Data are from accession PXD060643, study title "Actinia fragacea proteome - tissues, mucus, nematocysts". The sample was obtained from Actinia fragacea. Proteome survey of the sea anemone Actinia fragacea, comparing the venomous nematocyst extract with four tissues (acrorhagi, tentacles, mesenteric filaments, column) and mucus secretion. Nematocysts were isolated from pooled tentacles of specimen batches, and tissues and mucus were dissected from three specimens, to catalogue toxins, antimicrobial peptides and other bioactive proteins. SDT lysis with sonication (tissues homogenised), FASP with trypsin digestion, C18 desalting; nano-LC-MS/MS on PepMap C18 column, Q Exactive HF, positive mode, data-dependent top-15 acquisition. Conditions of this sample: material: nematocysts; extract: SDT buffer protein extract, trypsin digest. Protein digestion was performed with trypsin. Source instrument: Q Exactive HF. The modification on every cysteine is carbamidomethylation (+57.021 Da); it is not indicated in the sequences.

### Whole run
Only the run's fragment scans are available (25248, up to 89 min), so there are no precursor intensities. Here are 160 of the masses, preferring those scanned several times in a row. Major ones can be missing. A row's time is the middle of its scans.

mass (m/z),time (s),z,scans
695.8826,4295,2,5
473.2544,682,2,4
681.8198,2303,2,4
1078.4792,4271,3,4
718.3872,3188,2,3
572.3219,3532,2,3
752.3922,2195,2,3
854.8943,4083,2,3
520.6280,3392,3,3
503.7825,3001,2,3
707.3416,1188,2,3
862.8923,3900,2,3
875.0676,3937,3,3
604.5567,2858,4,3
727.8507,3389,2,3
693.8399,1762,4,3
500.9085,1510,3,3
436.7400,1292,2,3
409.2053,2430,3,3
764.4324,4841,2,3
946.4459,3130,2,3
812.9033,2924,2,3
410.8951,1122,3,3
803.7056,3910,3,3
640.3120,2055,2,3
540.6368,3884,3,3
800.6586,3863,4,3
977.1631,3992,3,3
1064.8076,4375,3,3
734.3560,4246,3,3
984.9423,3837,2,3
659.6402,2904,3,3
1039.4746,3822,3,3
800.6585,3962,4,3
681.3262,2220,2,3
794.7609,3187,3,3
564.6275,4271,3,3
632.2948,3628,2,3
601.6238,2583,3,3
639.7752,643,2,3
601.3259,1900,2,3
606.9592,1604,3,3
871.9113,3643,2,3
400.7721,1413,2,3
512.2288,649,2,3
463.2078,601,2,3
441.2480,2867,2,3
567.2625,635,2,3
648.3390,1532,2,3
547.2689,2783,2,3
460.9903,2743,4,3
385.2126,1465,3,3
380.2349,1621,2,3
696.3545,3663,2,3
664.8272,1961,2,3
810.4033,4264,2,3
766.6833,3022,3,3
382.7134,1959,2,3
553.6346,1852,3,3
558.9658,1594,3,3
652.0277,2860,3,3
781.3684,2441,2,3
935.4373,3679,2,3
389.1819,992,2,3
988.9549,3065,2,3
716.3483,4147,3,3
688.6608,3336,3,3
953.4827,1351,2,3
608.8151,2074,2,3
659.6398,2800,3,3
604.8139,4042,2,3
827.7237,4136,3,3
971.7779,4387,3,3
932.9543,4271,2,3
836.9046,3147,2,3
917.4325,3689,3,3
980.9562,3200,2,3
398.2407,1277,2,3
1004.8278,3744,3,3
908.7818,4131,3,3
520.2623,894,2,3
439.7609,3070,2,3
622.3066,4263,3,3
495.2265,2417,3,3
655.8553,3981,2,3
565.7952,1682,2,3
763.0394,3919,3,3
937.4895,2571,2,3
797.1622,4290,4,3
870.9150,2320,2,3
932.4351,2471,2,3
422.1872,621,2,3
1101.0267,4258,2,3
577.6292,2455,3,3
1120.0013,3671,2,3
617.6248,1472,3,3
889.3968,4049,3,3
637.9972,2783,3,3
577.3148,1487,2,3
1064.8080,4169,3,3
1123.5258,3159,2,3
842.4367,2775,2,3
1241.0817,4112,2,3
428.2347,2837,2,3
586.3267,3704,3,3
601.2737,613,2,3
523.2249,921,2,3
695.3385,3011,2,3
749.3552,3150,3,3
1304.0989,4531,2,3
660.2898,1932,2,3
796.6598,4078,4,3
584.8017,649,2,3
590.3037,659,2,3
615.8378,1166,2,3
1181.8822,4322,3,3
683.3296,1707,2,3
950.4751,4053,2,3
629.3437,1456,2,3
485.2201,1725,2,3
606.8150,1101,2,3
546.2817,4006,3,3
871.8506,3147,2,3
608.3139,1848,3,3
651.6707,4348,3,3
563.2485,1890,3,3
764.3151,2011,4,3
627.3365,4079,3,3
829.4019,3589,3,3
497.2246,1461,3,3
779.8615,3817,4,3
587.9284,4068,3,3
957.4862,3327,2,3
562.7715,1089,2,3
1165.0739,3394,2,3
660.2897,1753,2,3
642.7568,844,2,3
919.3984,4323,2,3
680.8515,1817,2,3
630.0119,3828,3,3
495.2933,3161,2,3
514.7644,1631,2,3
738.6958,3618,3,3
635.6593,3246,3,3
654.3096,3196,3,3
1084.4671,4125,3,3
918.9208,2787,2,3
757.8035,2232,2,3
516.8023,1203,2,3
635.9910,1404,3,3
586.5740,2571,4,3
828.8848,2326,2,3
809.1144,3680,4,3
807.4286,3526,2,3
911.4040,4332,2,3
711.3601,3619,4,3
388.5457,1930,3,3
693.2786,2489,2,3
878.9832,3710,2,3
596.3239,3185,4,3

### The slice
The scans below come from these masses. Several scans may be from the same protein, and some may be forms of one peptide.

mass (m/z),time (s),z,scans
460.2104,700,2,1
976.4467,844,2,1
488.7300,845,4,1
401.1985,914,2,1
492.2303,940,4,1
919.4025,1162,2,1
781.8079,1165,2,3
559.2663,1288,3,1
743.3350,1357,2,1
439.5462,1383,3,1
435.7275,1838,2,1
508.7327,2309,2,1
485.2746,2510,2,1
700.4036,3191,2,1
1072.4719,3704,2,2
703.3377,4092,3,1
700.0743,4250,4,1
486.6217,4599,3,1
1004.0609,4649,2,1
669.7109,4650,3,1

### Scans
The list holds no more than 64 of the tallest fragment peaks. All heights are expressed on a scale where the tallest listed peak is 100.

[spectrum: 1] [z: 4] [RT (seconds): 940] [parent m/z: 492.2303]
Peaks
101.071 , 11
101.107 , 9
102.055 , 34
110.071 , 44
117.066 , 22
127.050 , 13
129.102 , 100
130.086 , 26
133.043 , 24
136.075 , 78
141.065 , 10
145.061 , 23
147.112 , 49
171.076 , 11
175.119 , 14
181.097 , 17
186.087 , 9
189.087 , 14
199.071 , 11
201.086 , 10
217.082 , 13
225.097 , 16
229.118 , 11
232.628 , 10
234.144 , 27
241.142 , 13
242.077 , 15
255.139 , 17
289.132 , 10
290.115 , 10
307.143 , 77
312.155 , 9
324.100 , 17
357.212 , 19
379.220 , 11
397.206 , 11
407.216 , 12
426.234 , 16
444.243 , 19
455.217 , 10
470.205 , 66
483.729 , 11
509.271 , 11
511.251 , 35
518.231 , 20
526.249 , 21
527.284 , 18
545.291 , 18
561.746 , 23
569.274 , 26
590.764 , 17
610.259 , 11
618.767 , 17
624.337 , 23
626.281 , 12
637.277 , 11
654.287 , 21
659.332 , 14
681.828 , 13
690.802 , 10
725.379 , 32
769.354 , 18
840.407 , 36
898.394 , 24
Explained peaks: y1 +K at 147.112, y2 +C at 307.143, y3 +Y at 470.205, y4 +V at 569.274, y6 +GE[Methyl] at 769.354, y7 +E at 898.394, y8++ +H at 518.231, y9++ +S at 561.746, y10++ +N at 618.767, y11++ +A at 654.287, b3 +KLD at 357.212, b4 +S at 444.243, b5 +T at 545.291, b6 +N at 659.332, y1-H2O at 129.102, y1-NH3 at 130.086, y2-H2O at 289.132, y2-NH3 at 290.115, y10-NH3++ at 610.259, b4-H2O at 426.234, b5-H2O at 527.284, b11-NH3++ at 590.764, b13-NH3++ at 690.802, a1 at 101.107, ST-H2O internal at 171.076, NA internal at 186.087, ST internal at 189.087, GE[Methyl] internal at 201.086, SH internal at 225.097, LD internal at 229.118, YC internal at 324.100, immonium E at 102.055, immonium H at 110.071, immonium C(cam) at 133.043, immonium Y at 136.075
Candidates, best first:
#1 KLDSTNANSHEGE[Methyl]VYCK [85%]
#2 none of these [15%]

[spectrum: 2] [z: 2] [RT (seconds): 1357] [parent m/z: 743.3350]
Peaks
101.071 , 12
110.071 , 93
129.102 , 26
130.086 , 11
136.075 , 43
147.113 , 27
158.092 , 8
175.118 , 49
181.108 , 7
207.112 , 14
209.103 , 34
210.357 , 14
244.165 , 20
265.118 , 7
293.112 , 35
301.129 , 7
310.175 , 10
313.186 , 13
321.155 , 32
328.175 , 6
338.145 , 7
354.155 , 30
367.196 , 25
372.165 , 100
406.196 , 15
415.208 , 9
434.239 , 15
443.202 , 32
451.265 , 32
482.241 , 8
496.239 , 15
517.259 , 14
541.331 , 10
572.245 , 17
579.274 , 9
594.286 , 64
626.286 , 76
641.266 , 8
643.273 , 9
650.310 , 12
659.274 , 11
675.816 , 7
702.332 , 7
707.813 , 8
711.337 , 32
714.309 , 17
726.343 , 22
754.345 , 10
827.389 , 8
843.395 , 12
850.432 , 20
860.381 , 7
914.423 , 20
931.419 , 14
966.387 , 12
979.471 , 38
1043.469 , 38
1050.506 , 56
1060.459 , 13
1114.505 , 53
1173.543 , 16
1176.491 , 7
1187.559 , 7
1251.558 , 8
Explained peaks: y1 +K at 147.113, y2 +Y at 310.175, y3 +G at 367.196, y4 +E at 496.239, y5 +M[Oxidation] at 643.273, y6 +A at 714.309, y7 +I at 827.389, y8 +S at 914.423, y9 +E at 1043.469, y10 +A at 1114.505, y11 +H at 1251.558, y11++ at 626.286, y12++ +Y at 707.813, b3 +AYH at 372.165, b4 +A at 443.202, b5 +E at 572.245, b6 +S at 659.274, b8 +IA at 843.395, b11 +M[Oxidation]EG at 1176.491, y1-H2O at 129.102, y1-NH3 at 130.086, y5-CH4SO at 579.274, y6-CH4SO at 650.310, y8-CH4SO at 850.432, y9-CH4SO at 979.471, y10-CH4SO at 1050.506, y11-CH4SO at 1187.559, y11-CH4SO++ at 594.286, y12-CH4SO++ at 675.816, b3-H2O at 354.155, b6-H2O at 641.266, b7-H2O at 754.345, a2 at 207.112, a4 at 415.208, precursor-CH4SO++ at 711.337, HA-CO internal at 181.108, HA internal at 209.103, YH internal at 301.129, HAE internal at 338.145, immonium H at 110.071, immonium Y at 136.075
Candidates, best first:
#1 AYHAESIAM[Oxidation]EGYK [98%]

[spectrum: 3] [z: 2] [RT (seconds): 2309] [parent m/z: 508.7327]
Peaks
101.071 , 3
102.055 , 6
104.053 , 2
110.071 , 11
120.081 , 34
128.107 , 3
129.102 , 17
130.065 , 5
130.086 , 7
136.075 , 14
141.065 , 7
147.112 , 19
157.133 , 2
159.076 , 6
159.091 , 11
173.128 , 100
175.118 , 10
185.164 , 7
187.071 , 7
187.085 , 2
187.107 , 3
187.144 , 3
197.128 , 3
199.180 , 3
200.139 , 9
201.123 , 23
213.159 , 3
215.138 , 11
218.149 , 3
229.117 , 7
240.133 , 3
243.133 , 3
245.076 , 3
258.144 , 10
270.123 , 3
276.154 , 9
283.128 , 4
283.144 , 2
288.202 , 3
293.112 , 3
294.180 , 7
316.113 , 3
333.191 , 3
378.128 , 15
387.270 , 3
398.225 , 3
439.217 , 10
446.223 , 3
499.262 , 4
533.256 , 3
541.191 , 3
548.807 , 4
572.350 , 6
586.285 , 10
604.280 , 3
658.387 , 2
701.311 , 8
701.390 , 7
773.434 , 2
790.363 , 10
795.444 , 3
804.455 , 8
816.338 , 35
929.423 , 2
Explained peaks: y1 +K at 147.112, y2 +E at 276.154, y3 +Y at 439.217, y4 +F at 586.285, y5 +D at 701.311, y6 +D at 816.338, y7 +L at 929.423, b2 +SL at 201.123, y1-H2O at 129.102, y1-NH3 at 130.086, y2-H2O at 258.144, a2 at 173.128, LD internal at 229.117, YE internal at 293.112, DDF internal at 378.128, DDFY internal at 541.191, immonium E at 102.055, immonium F at 120.081, immonium Y at 136.075
Candidates, best first:
#1 SLDDFYEK [99%]

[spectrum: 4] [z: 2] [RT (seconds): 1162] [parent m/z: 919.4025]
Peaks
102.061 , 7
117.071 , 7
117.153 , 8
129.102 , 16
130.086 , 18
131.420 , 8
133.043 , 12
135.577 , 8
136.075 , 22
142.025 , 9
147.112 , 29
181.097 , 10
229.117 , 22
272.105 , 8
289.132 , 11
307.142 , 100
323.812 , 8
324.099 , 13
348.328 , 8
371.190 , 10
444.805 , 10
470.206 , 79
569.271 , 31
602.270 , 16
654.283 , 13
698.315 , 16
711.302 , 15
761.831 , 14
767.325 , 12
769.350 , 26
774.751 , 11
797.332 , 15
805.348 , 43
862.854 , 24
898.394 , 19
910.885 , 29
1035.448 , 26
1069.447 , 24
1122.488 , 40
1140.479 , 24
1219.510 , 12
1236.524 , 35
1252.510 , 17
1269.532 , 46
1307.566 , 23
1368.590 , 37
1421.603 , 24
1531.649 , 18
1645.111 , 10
Relative to scan 1, the neutral mass is about 128.10 Da lighter. Shared peaks include scan 1's y1, y2, y3, y4, y6, y7 and y11++. Shifted by that mass: scan 1's b3 to 229.117 (b2 here).
Explained peaks: y1 +K at 147.112, y2 +C at 307.142, y3 +Y at 470.206, y4 +V at 569.271, y6 +GE[Methyl] at 769.350, y7 +E at 898.394, y8 +H at 1035.448, y9 +S at 1122.488, y10 +N at 1236.524, y11 +A at 1307.566, y11++ at 654.283, y12 +N at 1421.603, y12++ at 711.302, y13++ +T at 761.831, y14++ +S at 805.348, y15++ +D at 862.854, b2 +LD at 229.117, b6 at 602.270, b10 at 1069.447, b12 +GE[Methyl] at 1269.532, b13 +V at 1368.590, b14 +Y at 1531.649, y1-H2O at 129.102, y1-NH3 at 130.086, y2-H2O at 289.132, y10-NH3 at 1219.510, b7-H2O at 698.315, b12-NH3 at 1252.510, precursor-NH3++ at 910.885, YC internal at 324.099, immonium C(cam) at 133.043, immonium Y at 136.075
Candidates, best first:
#1 LDSTNANSHEGE[Methyl]VYCK [80%]
#2 none of these [20%]

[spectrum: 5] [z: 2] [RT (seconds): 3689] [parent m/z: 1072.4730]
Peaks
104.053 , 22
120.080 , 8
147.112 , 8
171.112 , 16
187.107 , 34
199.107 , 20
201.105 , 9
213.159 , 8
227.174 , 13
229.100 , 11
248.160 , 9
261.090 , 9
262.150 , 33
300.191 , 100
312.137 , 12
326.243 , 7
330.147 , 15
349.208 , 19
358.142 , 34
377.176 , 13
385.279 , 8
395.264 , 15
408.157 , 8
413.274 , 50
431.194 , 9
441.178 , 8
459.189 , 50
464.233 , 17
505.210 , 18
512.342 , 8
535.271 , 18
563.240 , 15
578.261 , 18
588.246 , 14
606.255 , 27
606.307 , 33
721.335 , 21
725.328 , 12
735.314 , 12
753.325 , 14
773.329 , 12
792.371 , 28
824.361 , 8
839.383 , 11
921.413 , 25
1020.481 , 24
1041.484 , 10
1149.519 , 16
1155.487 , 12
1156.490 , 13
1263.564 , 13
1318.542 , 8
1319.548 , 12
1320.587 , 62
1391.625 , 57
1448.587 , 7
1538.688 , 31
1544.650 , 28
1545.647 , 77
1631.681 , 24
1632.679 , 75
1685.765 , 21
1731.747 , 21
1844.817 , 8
Explained peaks: y1 +K at 147.112, y2 +T at 248.160, y3 +T at 349.208, y4 +D at 464.233, y5 +A at 535.271, y6 +A at 606.307, y7 +D at 721.335, y8 +A at 792.371, y9 +E at 921.413, y10 +V at 1020.481, y11 +E at 1149.519, y12 +N at 1263.564, y13 +G at 1320.587, y14 +A at 1391.625, y15 +F at 1538.688, y16 +F at 1685.765, b2 +TP at 199.107, b3 +M at 330.147, b4 +E at 459.189, b5 +F at 606.255, b6 +F at 753.325, b7 +A at 824.361, b3-H2O at 312.137, b4-H2O at 441.178, b5-H2O at 588.246, b6-H2O at 735.314, a2 at 171.112, a4 at 431.194, a5 at 578.261, a6 at 725.328, PM-CO internal at 201.105, PM internal at 229.100, ME internal at 261.090, PME internal at 358.142, MEF internal at 408.157, PMEF internal at 505.210, immonium M at 104.053, immonium F at 120.080
Candidates, best first:
#1 TPMEFFAGNEVEADAADTTK [99%]

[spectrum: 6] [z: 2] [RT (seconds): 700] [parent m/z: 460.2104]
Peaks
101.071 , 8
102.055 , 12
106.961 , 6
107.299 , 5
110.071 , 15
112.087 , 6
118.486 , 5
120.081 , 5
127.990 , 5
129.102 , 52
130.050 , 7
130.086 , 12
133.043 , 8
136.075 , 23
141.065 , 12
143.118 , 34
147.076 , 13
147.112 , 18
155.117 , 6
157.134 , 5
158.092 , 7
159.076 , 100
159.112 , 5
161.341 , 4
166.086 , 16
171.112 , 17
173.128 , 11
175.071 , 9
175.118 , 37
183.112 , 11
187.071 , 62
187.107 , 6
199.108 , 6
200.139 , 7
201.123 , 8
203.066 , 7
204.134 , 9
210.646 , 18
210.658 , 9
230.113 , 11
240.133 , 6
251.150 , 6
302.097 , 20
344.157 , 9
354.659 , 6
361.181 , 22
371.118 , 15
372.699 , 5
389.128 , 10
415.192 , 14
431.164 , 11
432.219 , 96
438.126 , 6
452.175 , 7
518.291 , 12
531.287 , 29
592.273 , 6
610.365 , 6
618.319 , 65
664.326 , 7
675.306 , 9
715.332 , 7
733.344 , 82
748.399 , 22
Explained peaks: y1 +R at 175.118, y3 +GE at 361.181, y4 +A at 432.219, y5 +V at 531.287, y6 +S at 618.319, y7 +D at 733.344, b2 +DA at 187.071, b3 +D at 302.097, b4 +S at 389.128, y1-NH3 at 158.092, y3-NH3 at 344.157, y4-NH3 at 415.192, y7-H2O at 715.332, b4-H2O at 371.118, a2 at 159.076, VA-CO internal at 143.118, SV-CO internal at 159.112, VA internal at 171.112, DS-CO internal at 175.071, SV internal at 187.107, DS internal at 203.066, immonium E at 102.055, immonium R-NH3 at 112.087
Candidates, best first:
#1 DADSVAGER [99%]

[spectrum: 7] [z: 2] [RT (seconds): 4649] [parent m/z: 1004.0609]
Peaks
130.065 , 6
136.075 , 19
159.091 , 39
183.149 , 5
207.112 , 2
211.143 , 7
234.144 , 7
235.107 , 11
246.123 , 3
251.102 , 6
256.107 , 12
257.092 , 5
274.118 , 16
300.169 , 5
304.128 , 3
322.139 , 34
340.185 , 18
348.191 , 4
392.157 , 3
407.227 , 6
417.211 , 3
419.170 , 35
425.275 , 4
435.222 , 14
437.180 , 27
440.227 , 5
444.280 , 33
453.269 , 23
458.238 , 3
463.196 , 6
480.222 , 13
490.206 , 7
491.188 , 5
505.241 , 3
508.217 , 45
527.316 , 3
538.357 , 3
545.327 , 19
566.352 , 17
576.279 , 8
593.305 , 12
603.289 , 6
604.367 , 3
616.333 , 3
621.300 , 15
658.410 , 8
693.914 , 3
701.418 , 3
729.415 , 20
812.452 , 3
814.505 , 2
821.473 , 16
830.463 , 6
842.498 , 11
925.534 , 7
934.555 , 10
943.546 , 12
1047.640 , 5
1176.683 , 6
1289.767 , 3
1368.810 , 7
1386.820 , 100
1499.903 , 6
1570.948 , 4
Explained peaks: y2 +SK at 234.144, y4 +PL at 444.280, y5 +T at 545.327, y6 +L at 658.410, y7 +Y at 821.473, y8 +I at 934.555, y9 +I at 1047.640, y10 +E at 1176.683, y11 +L at 1289.767, y12 +P at 1386.820, y12++ at 693.914, y13 +I at 1499.903, y14 +A at 1570.948, b2 +WS at 274.118, b3 +Y at 437.180, b4 +A at 508.217, b5 +I at 621.300, y5-H2O at 527.316, y12-H2O at 1368.810, b2-H2O at 256.107, b3-H2O at 419.170, b4-H2O at 490.206, b5-H2O at 603.289, a2 at 246.123, a4 at 480.222, a5 at 593.305, IP-CO internal at 183.149, YA-CO internal at 207.112, IP internal at 211.143, YA internal at 235.107, SY internal at 251.102, SYA-H2O internal at 304.128, SYA internal at 322.139, PLE internal at 340.185, YAI internal at 348.191, LTPL internal at 425.275, SYAI internal at 435.222, IPLE internal at 453.269, PLEII internal at 566.352, PLEIIY internal at 729.415, immonium Y at 136.075, immonium W at 159.091
Candidates, best first:
#1 WSYAIPLEIIYLTPLSK [99%]

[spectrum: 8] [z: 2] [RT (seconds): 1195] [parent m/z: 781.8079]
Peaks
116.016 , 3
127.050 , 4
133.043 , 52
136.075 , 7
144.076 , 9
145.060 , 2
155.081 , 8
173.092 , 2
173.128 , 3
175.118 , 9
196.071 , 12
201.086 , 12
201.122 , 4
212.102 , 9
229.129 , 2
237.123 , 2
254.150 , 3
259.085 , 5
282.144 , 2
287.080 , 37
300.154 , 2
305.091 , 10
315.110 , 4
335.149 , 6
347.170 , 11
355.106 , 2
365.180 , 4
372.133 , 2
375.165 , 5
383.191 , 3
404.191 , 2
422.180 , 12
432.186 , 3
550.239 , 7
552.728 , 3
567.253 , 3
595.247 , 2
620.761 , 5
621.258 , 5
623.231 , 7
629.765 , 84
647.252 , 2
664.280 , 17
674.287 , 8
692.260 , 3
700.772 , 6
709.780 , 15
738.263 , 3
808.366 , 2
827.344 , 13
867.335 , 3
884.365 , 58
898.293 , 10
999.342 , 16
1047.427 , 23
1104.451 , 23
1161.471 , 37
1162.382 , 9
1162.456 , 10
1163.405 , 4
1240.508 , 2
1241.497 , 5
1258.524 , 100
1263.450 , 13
Explained peaks: y1 +R at 175.118, y4 +CCQ at 623.231, y5 +D at 738.263, y6 +C at 898.293, y7 +T at 999.342, y9 +TY at 1263.450, b2 +EA at 201.086, b3 +V at 300.154, b3-H2O at 282.144, b4-H2O at 383.191, a2 at 173.092, immonium C(cam) at 133.043, immonium Y at 136.075
Candidates, best first:
#1 EAVTYTCDCCQR [90%]

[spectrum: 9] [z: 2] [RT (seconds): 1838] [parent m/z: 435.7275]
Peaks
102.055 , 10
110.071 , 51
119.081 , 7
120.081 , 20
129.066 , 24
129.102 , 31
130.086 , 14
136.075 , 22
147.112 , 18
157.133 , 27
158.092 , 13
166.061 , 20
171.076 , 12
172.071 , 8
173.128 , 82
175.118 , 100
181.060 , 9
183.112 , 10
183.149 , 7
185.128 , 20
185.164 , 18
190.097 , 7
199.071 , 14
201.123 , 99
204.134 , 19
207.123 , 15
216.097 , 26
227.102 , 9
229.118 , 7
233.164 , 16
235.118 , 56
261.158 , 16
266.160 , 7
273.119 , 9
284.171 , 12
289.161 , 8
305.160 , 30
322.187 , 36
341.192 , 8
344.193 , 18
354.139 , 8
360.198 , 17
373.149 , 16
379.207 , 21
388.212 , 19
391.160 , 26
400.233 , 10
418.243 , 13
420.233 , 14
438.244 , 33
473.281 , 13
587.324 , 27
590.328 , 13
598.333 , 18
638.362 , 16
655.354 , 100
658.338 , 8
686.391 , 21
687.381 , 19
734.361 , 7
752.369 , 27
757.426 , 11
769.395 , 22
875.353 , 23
Explained peaks: y1 +R at 175.118, y2 +F at 322.187, y4 +YI at 598.333, y5 +G at 655.354, y6 +N at 769.395, b2 +TN at 216.097, b3 +G at 273.119, y1-NH3 at 158.092, y2-NH3 at 305.160, y3-NH3 at 418.243, y6-NH3 at 752.369, b2-NH3 at 199.071, immonium F at 120.081, immonium Y at 136.075
Candidates, best first:
#1 TNGYIFR [99%]

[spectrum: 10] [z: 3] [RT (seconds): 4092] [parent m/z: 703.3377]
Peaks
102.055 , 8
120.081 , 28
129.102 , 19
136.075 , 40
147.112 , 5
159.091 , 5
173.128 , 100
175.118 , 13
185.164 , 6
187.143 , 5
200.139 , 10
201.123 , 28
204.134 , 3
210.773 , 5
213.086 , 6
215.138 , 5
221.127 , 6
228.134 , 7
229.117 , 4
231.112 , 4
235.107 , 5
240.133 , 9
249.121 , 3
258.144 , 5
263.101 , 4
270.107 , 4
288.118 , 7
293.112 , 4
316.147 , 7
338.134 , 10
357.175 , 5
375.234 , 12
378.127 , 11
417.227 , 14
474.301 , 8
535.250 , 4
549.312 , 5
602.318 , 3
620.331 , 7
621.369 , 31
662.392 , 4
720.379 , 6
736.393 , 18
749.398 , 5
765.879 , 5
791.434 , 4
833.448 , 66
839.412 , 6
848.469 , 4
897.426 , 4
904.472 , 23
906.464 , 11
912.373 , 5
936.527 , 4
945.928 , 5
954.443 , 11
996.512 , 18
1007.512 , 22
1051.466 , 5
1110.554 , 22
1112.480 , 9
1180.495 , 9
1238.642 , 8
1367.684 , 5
Relative to scan 3, the neutral mass is about 1091.54 Da heavier. The peaks in common include scan 3's b2. Moved by the same mass: that scan's y1 to 1238.642 (y10 here), y2 to 1367.684 (y11 here).
Explained peaks: y1 +R at 175.118, y3 +SL at 375.234, y4 +V at 474.301, y5 +F at 621.369, y6 +D at 736.393, y7 +P at 833.448, y7++ at 417.227, y8 +Y at 996.512, y9 +N at 1110.554, y10 +K at 1238.642, y11 +E at 1367.684, y12++ +Y at 765.879, y13++ +F at 839.412, y15++ +DD at 954.443, b2 +SL at 201.123, b3 +D at 316.147, b9 at 1112.480, y15-NH3++ at 945.928, a2 at 173.128, PD internal at 213.086, LD internal at 229.117, DF-CO internal at 235.107, EK-H2O internal at 240.133, EK internal at 258.144, DF internal at 263.101, YE internal at 293.112, DDF internal at 378.127, YEKN internal at 535.250, immonium E at 102.055, immonium F at 120.081, immonium Y at 136.075
Candidates, best first:
#1 SLDDFYEKNYPDFVSLR [99%]

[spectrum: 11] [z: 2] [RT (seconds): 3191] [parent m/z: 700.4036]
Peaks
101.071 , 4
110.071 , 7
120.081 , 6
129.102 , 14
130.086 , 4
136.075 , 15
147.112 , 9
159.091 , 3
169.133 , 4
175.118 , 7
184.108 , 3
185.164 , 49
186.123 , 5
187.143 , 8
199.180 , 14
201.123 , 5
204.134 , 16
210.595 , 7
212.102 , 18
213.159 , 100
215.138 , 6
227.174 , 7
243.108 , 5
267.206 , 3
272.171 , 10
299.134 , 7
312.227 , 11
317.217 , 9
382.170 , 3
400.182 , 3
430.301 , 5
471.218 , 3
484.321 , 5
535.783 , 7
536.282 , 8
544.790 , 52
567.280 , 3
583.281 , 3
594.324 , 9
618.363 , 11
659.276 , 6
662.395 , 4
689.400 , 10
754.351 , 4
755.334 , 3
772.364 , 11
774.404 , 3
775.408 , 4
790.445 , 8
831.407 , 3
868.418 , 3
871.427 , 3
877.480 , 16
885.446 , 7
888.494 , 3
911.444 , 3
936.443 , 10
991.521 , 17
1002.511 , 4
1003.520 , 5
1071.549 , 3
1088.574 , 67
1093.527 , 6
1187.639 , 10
Explained peaks: y1 +K at 147.112, y2 +G at 204.134, y3 +I at 317.217, y4 +I at 430.301, y6 +GM at 618.363, y7 +A at 689.400, y8 +T at 790.445, y9 +S at 877.480, y10 +N at 991.521, y11 +P at 1088.574, y11++ at 544.790, y12 +V at 1187.639, y12++ at 594.324, b2 +IV at 213.159, b3 +V at 312.227, y1-H2O at 129.102, y1-NH3 at 130.086, y2-H2O at 186.123, y11-NH3 at 1071.549, y11-H2O++ at 535.783, y11-NH3++ at 536.282, a2 at 185.164, PN-CO internal at 184.108, II-CO internal at 199.180, PN internal at 212.102, II internal at 227.174, PNS internal at 299.134, PNST internal at 400.182, PNSTA internal at 471.218
Candidates, best first:
#1 IVVPNSTAGMIIGK [99%]

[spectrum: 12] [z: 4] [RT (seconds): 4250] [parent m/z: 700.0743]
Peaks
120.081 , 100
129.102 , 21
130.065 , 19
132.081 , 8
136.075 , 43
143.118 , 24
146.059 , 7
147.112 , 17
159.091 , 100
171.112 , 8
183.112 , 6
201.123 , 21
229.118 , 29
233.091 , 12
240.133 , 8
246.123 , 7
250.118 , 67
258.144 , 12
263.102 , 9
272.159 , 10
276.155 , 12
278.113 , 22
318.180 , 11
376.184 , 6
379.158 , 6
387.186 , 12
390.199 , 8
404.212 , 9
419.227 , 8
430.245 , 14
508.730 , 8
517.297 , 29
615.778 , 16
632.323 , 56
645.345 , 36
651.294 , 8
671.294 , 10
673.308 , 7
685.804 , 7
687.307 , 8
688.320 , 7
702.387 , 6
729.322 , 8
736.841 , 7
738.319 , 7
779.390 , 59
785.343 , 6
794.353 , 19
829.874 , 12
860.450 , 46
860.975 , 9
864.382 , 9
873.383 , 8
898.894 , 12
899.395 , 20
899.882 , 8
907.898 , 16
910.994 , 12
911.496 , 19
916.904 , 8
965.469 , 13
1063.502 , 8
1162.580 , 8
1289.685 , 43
Explained peaks: y1 +K at 147.112, y2 +E at 276.155, y3 +Q at 404.212, y4 +L at 517.297, y5 +D at 632.323, y6 +F at 779.390, y6++ at 390.199, y7 +W at 965.469, b2 +ID at 229.118, b11++ at 687.307, b12++ +V at 736.841, b13++ +D at 794.353, b14++ +A at 829.874, b15++ +S at 873.383, b16++ +S at 916.904, y1-H2O at 129.102, y2-H2O at 258.144, y3-NH3 at 387.186, b13-H2O++ at 785.343, b15-H2O++ at 864.382, b16-H2O++ at 907.898, a2 at 201.123, FD internal at 263.102, FDL internal at 376.184, immonium F at 120.081, immonium W at 159.091
Candidates, best first:
#1 IDEPFESDRHFVDASSWFDLQEK [99%]

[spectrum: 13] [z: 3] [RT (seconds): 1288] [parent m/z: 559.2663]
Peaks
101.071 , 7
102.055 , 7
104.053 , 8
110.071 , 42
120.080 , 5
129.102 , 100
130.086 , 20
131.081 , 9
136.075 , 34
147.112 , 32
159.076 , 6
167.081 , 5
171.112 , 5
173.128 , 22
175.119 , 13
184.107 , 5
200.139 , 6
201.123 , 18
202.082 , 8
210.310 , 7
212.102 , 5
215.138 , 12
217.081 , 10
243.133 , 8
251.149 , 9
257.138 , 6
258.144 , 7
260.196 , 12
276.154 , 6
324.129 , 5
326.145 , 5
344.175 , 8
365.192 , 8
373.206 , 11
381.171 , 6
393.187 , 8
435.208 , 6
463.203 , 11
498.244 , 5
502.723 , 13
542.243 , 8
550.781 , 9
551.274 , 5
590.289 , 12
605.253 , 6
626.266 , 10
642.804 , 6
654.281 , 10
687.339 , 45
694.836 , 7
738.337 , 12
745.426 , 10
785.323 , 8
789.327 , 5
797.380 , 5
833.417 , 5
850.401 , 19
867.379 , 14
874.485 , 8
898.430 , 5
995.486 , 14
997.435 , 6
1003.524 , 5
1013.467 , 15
Explained peaks: y1 +R at 175.119, y5 at 590.289, y6 +P at 687.339, y6++ at 344.175, y7 +Y at 850.401, y8 +Y at 1013.467, y12++ at 738.337, b2 +LS at 201.123, a2 at 173.128, PNN internal at 326.145, PNNH internal at 463.203, PNNHY internal at 626.266, PNNHYY internal at 789.327, immonium Q at 101.071, immonium E at 102.055, immonium H at 110.071, immonium Y at 136.075
Candidates, best first:
#1 LSPNNHYYPGTQER [90%]

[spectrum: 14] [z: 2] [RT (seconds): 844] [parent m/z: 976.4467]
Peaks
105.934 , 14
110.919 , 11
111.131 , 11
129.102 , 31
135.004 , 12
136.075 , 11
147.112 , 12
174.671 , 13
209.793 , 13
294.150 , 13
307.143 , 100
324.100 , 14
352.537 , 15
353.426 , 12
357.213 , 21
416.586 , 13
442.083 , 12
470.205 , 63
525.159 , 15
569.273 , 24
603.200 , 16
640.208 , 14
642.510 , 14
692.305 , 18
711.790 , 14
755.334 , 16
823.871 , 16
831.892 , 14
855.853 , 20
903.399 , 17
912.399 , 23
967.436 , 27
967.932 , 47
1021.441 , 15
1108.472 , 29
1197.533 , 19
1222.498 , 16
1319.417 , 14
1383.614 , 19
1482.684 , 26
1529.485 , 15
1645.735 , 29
Compared with scan 1, the neutral mass is about 14.01 Da lighter. Shared peaks include that scan's b3, y1, y2, y3 and y4. Moved by the same mass: that scan's y6 to 755.334.
Explained peaks: y1 +K at 147.112, y2 +C at 307.143, y3 +Y at 470.205, y4 +V at 569.273, y6 +GE at 755.334, y8 +HE at 1021.441, y9 +S at 1108.472, y10 +N at 1222.498, y15++ at 855.853, y16++ +L at 912.399, b3 +KLD at 357.213, b11 at 1197.533, b13 +GE at 1383.614, b13++ at 692.305, b14 +V at 1482.684, b15 +Y at 1645.735, b16++ +C at 903.399, y1-H2O at 129.102, precursor-H2O++ at 967.436, precursor-NH3++ at 967.932, YC internal at 324.100, immonium Y at 136.075
Candidates, best first:
#1 KLDSTNANSHEGEVYCK [99%]

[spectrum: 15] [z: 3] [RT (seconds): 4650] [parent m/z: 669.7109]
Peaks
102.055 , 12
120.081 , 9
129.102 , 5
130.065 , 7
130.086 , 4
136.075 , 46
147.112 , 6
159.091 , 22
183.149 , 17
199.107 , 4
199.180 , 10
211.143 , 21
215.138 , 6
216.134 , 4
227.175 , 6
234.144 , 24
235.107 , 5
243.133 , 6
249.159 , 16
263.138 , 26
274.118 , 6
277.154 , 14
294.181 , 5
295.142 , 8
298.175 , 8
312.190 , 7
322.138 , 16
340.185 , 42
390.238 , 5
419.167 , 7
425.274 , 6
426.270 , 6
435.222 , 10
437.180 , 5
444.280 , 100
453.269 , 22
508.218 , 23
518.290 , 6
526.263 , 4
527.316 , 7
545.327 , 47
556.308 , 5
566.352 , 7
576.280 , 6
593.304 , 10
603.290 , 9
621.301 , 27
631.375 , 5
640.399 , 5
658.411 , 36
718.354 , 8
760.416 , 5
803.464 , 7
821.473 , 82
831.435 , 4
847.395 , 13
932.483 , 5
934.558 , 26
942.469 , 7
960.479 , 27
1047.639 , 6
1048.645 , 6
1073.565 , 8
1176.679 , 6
The same neutral mass as scan 7, in a different charge state and at about the same time. Shared peaks include that scan's y2, y4, y5, y6, y7, y8, y9 and y10.
Explained peaks: y1 +K at 147.112, y2 +S at 234.144, y4 +PL at 444.280, y5 +T at 545.327, y6 +L at 658.411, y7 +Y at 821.473, y8 +I at 934.558, y9 +I at 1047.639, y10 +E at 1176.679, b2 +WS at 274.118, b3 +Y at 437.180, b4 +A at 508.218, b5 +I at 621.301, b6 +P at 718.354, b7 +L at 831.435, b8 +E at 960.479, b9 +I at 1073.565, y1-H2O at 129.102, y1-NH3 at 130.086, y2-H2O at 216.134, y4-H2O at 426.270, y5-H2O at 527.316, y6-H2O at 640.399, y7-H2O at 803.464, b3-H2O at 419.167, b5-H2O at 603.290, b8-H2O at 942.469, a5 at 593.304, a8 at 932.483, IP-CO internal at 183.149, TP internal at 199.107, II-CO internal at 199.180, IP internal at 211.143, LT internal at 215.138, II internal at 227.175, YA internal at 235.107, LE internal at 243.133, IY-CO internal at 249.159, IY internal at 277.154, LTP-H2O internal at 294.181, PLS internal at 298.175, LTP internal at 312.190, SYA internal at 322.138, PLE internal at 340.185, IIY internal at 390.238, LTPL internal at 425.274, SYAI internal at 435.222, IPLE internal at 453.269, PLEII internal at 566.352, immonium E at 102.055, immonium Y at 136.075, immonium W at 159.091, y9 isotope at 1048.645
Candidates, best first:
#1 WSYAIPLEIIYLTPLSK [99%]

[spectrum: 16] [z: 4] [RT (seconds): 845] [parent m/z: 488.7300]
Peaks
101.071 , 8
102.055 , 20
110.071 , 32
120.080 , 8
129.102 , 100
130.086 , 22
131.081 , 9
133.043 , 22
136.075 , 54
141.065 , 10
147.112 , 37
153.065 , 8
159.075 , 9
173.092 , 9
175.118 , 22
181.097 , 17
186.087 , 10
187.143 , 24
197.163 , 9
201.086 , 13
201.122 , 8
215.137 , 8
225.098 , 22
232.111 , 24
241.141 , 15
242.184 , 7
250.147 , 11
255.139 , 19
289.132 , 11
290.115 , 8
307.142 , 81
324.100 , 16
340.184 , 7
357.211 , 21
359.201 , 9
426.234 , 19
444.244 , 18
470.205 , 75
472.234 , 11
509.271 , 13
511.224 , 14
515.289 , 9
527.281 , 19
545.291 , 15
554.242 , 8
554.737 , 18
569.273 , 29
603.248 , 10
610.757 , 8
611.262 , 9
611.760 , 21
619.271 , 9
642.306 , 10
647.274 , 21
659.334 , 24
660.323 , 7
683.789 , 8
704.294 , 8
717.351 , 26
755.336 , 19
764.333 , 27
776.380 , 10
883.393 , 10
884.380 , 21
The same neutral mass as scan 14, in a different charge state and at about the same time. The peaks in common include scan 14's b3, y1, y2, y3, y4 and y6.
Explained peaks: y1 +K at 147.112, y2 +C at 307.142, y3 +Y at 470.205, y4 +V at 569.273, y6 +GE at 755.336, y7 +E at 884.380, y8++ +H at 511.224, y9++ +S at 554.737, y10++ +N at 611.760, y11++ +A at 647.274, y12++ +N at 704.294, b2 +KL at 242.184, b3 +D at 357.211, b4 +S at 444.244, b5 +T at 545.291, b6 +N at 659.334, y1-H2O at 129.102, y1-NH3 at 130.086, y2-H2O at 289.132, y2-NH3 at 290.115, y10-NH3++ at 603.248, b3-NH3 at 340.184, b4-H2O at 426.234, b5-H2O at 527.281, b6-NH3 at 642.306, b12-NH3++ at 619.271, b13-NH3++ at 683.789, NA internal at 186.087, SH internal at 225.098, YC internal at 324.100, immonium E at 102.055, immonium H at 110.071, immonium C(cam) at 133.043, immonium Y at 136.075
Candidates, best first:
#1 KLDSTNANSHEGEVYCK [90%]

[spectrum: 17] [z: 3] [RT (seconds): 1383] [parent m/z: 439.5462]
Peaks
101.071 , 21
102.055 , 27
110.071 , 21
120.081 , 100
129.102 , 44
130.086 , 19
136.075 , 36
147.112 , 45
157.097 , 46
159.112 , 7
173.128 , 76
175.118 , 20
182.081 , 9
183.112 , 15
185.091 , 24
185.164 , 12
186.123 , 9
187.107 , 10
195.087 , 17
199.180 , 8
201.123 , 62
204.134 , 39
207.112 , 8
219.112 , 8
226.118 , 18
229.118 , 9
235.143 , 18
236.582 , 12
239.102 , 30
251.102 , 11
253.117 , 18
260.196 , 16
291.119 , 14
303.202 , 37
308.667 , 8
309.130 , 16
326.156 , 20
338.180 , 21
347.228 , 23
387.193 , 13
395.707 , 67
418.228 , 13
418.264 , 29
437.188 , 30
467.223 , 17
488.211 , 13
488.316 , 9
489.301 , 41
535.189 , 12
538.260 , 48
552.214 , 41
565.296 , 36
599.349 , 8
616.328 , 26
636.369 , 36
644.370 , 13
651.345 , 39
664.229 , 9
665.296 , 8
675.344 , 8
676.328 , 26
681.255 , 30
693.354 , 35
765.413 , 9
Explained peaks: y1 +K at 147.112, y2 +L at 260.196, y3 +S at 347.228, y4 +A at 418.264, y5 +A at 489.301, y6 +F at 636.369, y7 +E at 765.413, b2 +HG at 195.087, b3 +N at 309.130, b4 +Q at 437.188, b5 +D at 552.214, b6 +E at 681.255, y1-H2O at 129.102, y1-NH3 at 130.086, y4-NH3++ at 201.123, b3-H2O at 291.119, b5-NH3 at 535.189, b6-NH3 at 664.229, immonium Q at 101.071, immonium E at 102.055, immonium H at 110.071, immonium F at 120.081
Candidates, best first:
#1 HGNQDEFAASLK [99%]
Probably co-isolated: SPQFDVGK, 2+, precursor 439.23. Ions: b2 at 185.091, y2 at 204.134, y3 at 303.202, y4 at 418.228, y5 at 565.296, y6 at 693.354

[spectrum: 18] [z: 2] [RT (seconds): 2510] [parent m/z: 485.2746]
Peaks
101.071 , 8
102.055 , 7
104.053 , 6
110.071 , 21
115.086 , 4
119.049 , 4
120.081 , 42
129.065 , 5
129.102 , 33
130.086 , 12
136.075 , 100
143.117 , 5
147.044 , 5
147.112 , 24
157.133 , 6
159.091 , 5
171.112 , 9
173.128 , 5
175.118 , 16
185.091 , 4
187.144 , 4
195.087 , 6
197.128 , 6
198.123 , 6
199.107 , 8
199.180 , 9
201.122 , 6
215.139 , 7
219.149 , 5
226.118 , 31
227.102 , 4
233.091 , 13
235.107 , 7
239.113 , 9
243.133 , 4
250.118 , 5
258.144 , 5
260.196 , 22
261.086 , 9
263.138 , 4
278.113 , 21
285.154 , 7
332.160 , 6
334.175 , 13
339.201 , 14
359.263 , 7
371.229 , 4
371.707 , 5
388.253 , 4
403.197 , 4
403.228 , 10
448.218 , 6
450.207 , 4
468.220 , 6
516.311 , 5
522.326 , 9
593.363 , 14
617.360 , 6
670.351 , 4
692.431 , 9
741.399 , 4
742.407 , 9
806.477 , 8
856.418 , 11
Explained peaks: y1 +K at 147.112, y2 +L at 260.196, y3 +V at 359.263, y4 +Y at 522.326, y5 +A at 593.363, y6 +V at 692.431, y7 +N at 806.477, b2 +YN at 278.113, b4 +VA at 448.218, y1-H2O at 129.102, y1-NH3 at 130.086, b2-NH3 at 261.086, a2 at 250.118, NVA internal at 285.154, VAY internal at 334.175, immonium Y at 136.075
Candidates, best first:
#1 YNVAYVLK [99%]

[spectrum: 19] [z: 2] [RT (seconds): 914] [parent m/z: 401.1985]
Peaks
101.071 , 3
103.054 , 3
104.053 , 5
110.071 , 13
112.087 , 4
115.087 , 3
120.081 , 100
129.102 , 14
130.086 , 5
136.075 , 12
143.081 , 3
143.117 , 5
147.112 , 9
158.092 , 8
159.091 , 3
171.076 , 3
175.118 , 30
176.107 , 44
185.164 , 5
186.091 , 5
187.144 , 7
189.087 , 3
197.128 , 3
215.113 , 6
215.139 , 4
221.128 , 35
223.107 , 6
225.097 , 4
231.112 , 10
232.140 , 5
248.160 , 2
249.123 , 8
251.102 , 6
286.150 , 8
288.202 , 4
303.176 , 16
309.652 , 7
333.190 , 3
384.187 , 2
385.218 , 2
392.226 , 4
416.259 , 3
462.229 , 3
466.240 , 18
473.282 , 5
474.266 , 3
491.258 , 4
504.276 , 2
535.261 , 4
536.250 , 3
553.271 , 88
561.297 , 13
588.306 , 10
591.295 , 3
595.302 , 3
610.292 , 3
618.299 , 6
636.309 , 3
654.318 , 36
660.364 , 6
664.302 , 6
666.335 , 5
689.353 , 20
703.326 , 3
Explained peaks: y1 +R at 175.118, y2 +G at 232.140, y3 +A at 303.176, y4 +Y at 466.240, y5 +S at 553.271, y6 +T at 654.318, b2 +FT at 249.123, y1-NH3 at 158.092, y2-NH3 at 215.113, y3-NH3 at 286.150, y5-H2O at 535.261, y5-NH3 at 536.250, y6-H2O at 636.309, b2-H2O at 231.112, a2 at 221.128, TS-H2O internal at 171.076, TS internal at 189.087, SY-CO internal at 223.107, SY internal at 251.102, immonium R-NH3 at 112.087, immonium F at 120.081, immonium Y at 136.075
Candidates, best first:
#1 FTSYAGR [99%]

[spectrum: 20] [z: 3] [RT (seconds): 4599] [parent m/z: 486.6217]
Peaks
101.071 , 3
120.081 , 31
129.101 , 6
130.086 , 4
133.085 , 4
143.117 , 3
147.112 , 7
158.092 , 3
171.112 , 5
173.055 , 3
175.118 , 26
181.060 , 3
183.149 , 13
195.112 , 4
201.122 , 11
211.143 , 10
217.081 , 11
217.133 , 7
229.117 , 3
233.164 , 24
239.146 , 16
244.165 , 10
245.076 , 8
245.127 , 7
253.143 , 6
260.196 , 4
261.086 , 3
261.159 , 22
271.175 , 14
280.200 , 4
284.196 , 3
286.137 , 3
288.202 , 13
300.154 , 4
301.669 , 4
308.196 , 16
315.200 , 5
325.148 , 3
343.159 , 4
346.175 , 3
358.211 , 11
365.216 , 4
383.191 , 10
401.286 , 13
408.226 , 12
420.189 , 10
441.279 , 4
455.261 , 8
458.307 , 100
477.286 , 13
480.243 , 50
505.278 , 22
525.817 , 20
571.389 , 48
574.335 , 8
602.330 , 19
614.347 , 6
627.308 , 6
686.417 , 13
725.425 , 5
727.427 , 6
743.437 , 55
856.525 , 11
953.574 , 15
Explained peaks: y1 +R at 175.118, y2 +L at 288.202, y3 +I at 401.286, y4 +G at 458.307, y5 +L at 571.389, y6 +D at 686.417, y7 +G at 743.437, y8 +I at 856.525, y9 +P at 953.574, y9++ at 477.286, y10++ +P at 525.817, b2 +IF at 261.159, b3 +F at 408.226, b4 +P at 505.278, b5 +P at 602.330, y1-NH3 at 158.092, y2-NH3 at 271.175, y4-NH3 at 441.279, y7-H2O at 725.425, a2 at 233.164, a5 at 574.335, IG-CO internal at 143.117, IG internal at 171.112, GD internal at 173.055, PI-CO internal at 183.149, PP internal at 195.112, DL-CO internal at 201.122, PI internal at 211.143, FP-CO internal at 217.133, DL internal at 229.117, FP internal at 245.127, LGI internal at 284.196, IGD internal at 286.137, PPI internal at 308.196, GDLG internal at 343.159, PPIG internal at 365.216, PIGD internal at 383.191, FPPI internal at 455.261, PPIGD internal at 480.243, immonium F at 120.081
Candidates, best first:
#1 IFFPPIGDLGILR [99%]

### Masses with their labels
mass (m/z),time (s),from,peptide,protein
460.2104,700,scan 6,DADSVAGER,RNA-binding protein Nova-1-like isoform X1 (A0A6P8IIV0)
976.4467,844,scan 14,KLDSTNANSHEGEVYCK,Cysteine and glycine-rich protein 1-like (A0A6P8IYN5)
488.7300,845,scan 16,KLDSTNANSHEGEVYCK,Cysteine and glycine-rich protein 1-like (A0A6P8IYN5)
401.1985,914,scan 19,FTSYAGR,Uncharacterized protein LOC116306312 (A0A6P8J3P4)
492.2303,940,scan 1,KLDSTNANSHEGE[Methyl]VYCK,Cysteine and glycine-rich protein 1-like (A0A6P8IYN5)
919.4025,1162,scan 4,LDSTNANSHEGE[Methyl]VYCK (uncertain),"Cysteine and glycine-rich protein 1-like (A0A6P8IYN5), if the peptide is right"
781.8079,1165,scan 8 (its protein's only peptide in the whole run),EAVTYTCDCCQR,Short-chain dehydrogenase/reductase 3 (A0A6P8I4L1) (rests on one peptide)
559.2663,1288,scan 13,LSPNNHYYPGTQER,RNA-binding protein Nova-1-like isoform X1 (A0A6P8IIV0)
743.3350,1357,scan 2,AYHAESIAM[Oxidation]EGYK,Cysteine and glycine-rich protein 1-like (A0A6P8IYN5)
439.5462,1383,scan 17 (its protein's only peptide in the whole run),HGNQDEFAASLK,Myophilin-like isoform X2 (A0A6P8I4G1) (rests on one peptide)
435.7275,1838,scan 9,TNGYIFR,Uncharacterized protein LOC116306312 (A0A6P8J3P4)
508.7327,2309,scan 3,SLDDFYEK,H(+)-transporting two-sector ATPase (A0A6P8IB06)
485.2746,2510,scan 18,YNVAYVLK,COMM domain-containing protein 5 (A0A6P8J2S8)
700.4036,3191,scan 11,IVVPNSTAGMIIGK,RNA-binding protein Nova-1-like isoform X1 (A0A6P8IIV0)
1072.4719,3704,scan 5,TPMEFFAGNEVEADAADTTK,Uncharacterized protein LOC116306312 (A0A6P8J3P4)
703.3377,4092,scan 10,SLDDFYEKNYPDFVSLR,H(+)-transporting two-sector ATPase (A0A6P8IB06)
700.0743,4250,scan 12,IDEPFESDRHFVDASSWFDLQEK,Uncharacterized protein LOC116306312 (A0A6P8J3P4)
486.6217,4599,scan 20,IFFPPIGDLGILR,Uncharacterized protein LOC116306312 (A0A6P8J3P4)
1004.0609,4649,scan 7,WSYAIPLEIIYLTPLSK,Uncharacterized protein LOC116306312 (A0A6P8J3P4)
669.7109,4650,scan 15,WSYAIPLEIIYLTPLSK,Uncharacterized protein LOC116306312 (A0A6P8J3P4)

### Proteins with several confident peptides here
- Scans 1, 2, 14 and 16: 2 peptides of Cysteine and glycine-rich protein 1-like (LOC116306377, A0A6P8IYN5, Actinia tenebrosa). These scans cover residues 23-35 and 182-198 of its 223 residues. Scan 4 may belong here too.
- Scans 3 and 10: 2 peptides of H(+)-transporting two-sector ATPase (LOC116298244, A0A6P8IB06, Actinia tenebrosa). These scans cover residues 464-480 of its 621 residues.
- Scans 5, 7, 9, 12, 15, 19 and 20: 6 peptides of Uncharacterized protein LOC116306312 (LOC116306312, A0A6P8J3P4, Actinia tenebrosa). These scans cover residues 218-240, 243-249, 447-463, 509-528, 550-562 and 593-599 of its 705 residues.
- Scans 6, 11 and 13: 3 peptides of RNA-binding protein Nova-1-like isoform X1 (LOC116301726, A0A6P8IIV0, Actinia tenebrosa). These scans cover residues 86-99, 146-159 and 181-189 of its 394 residues.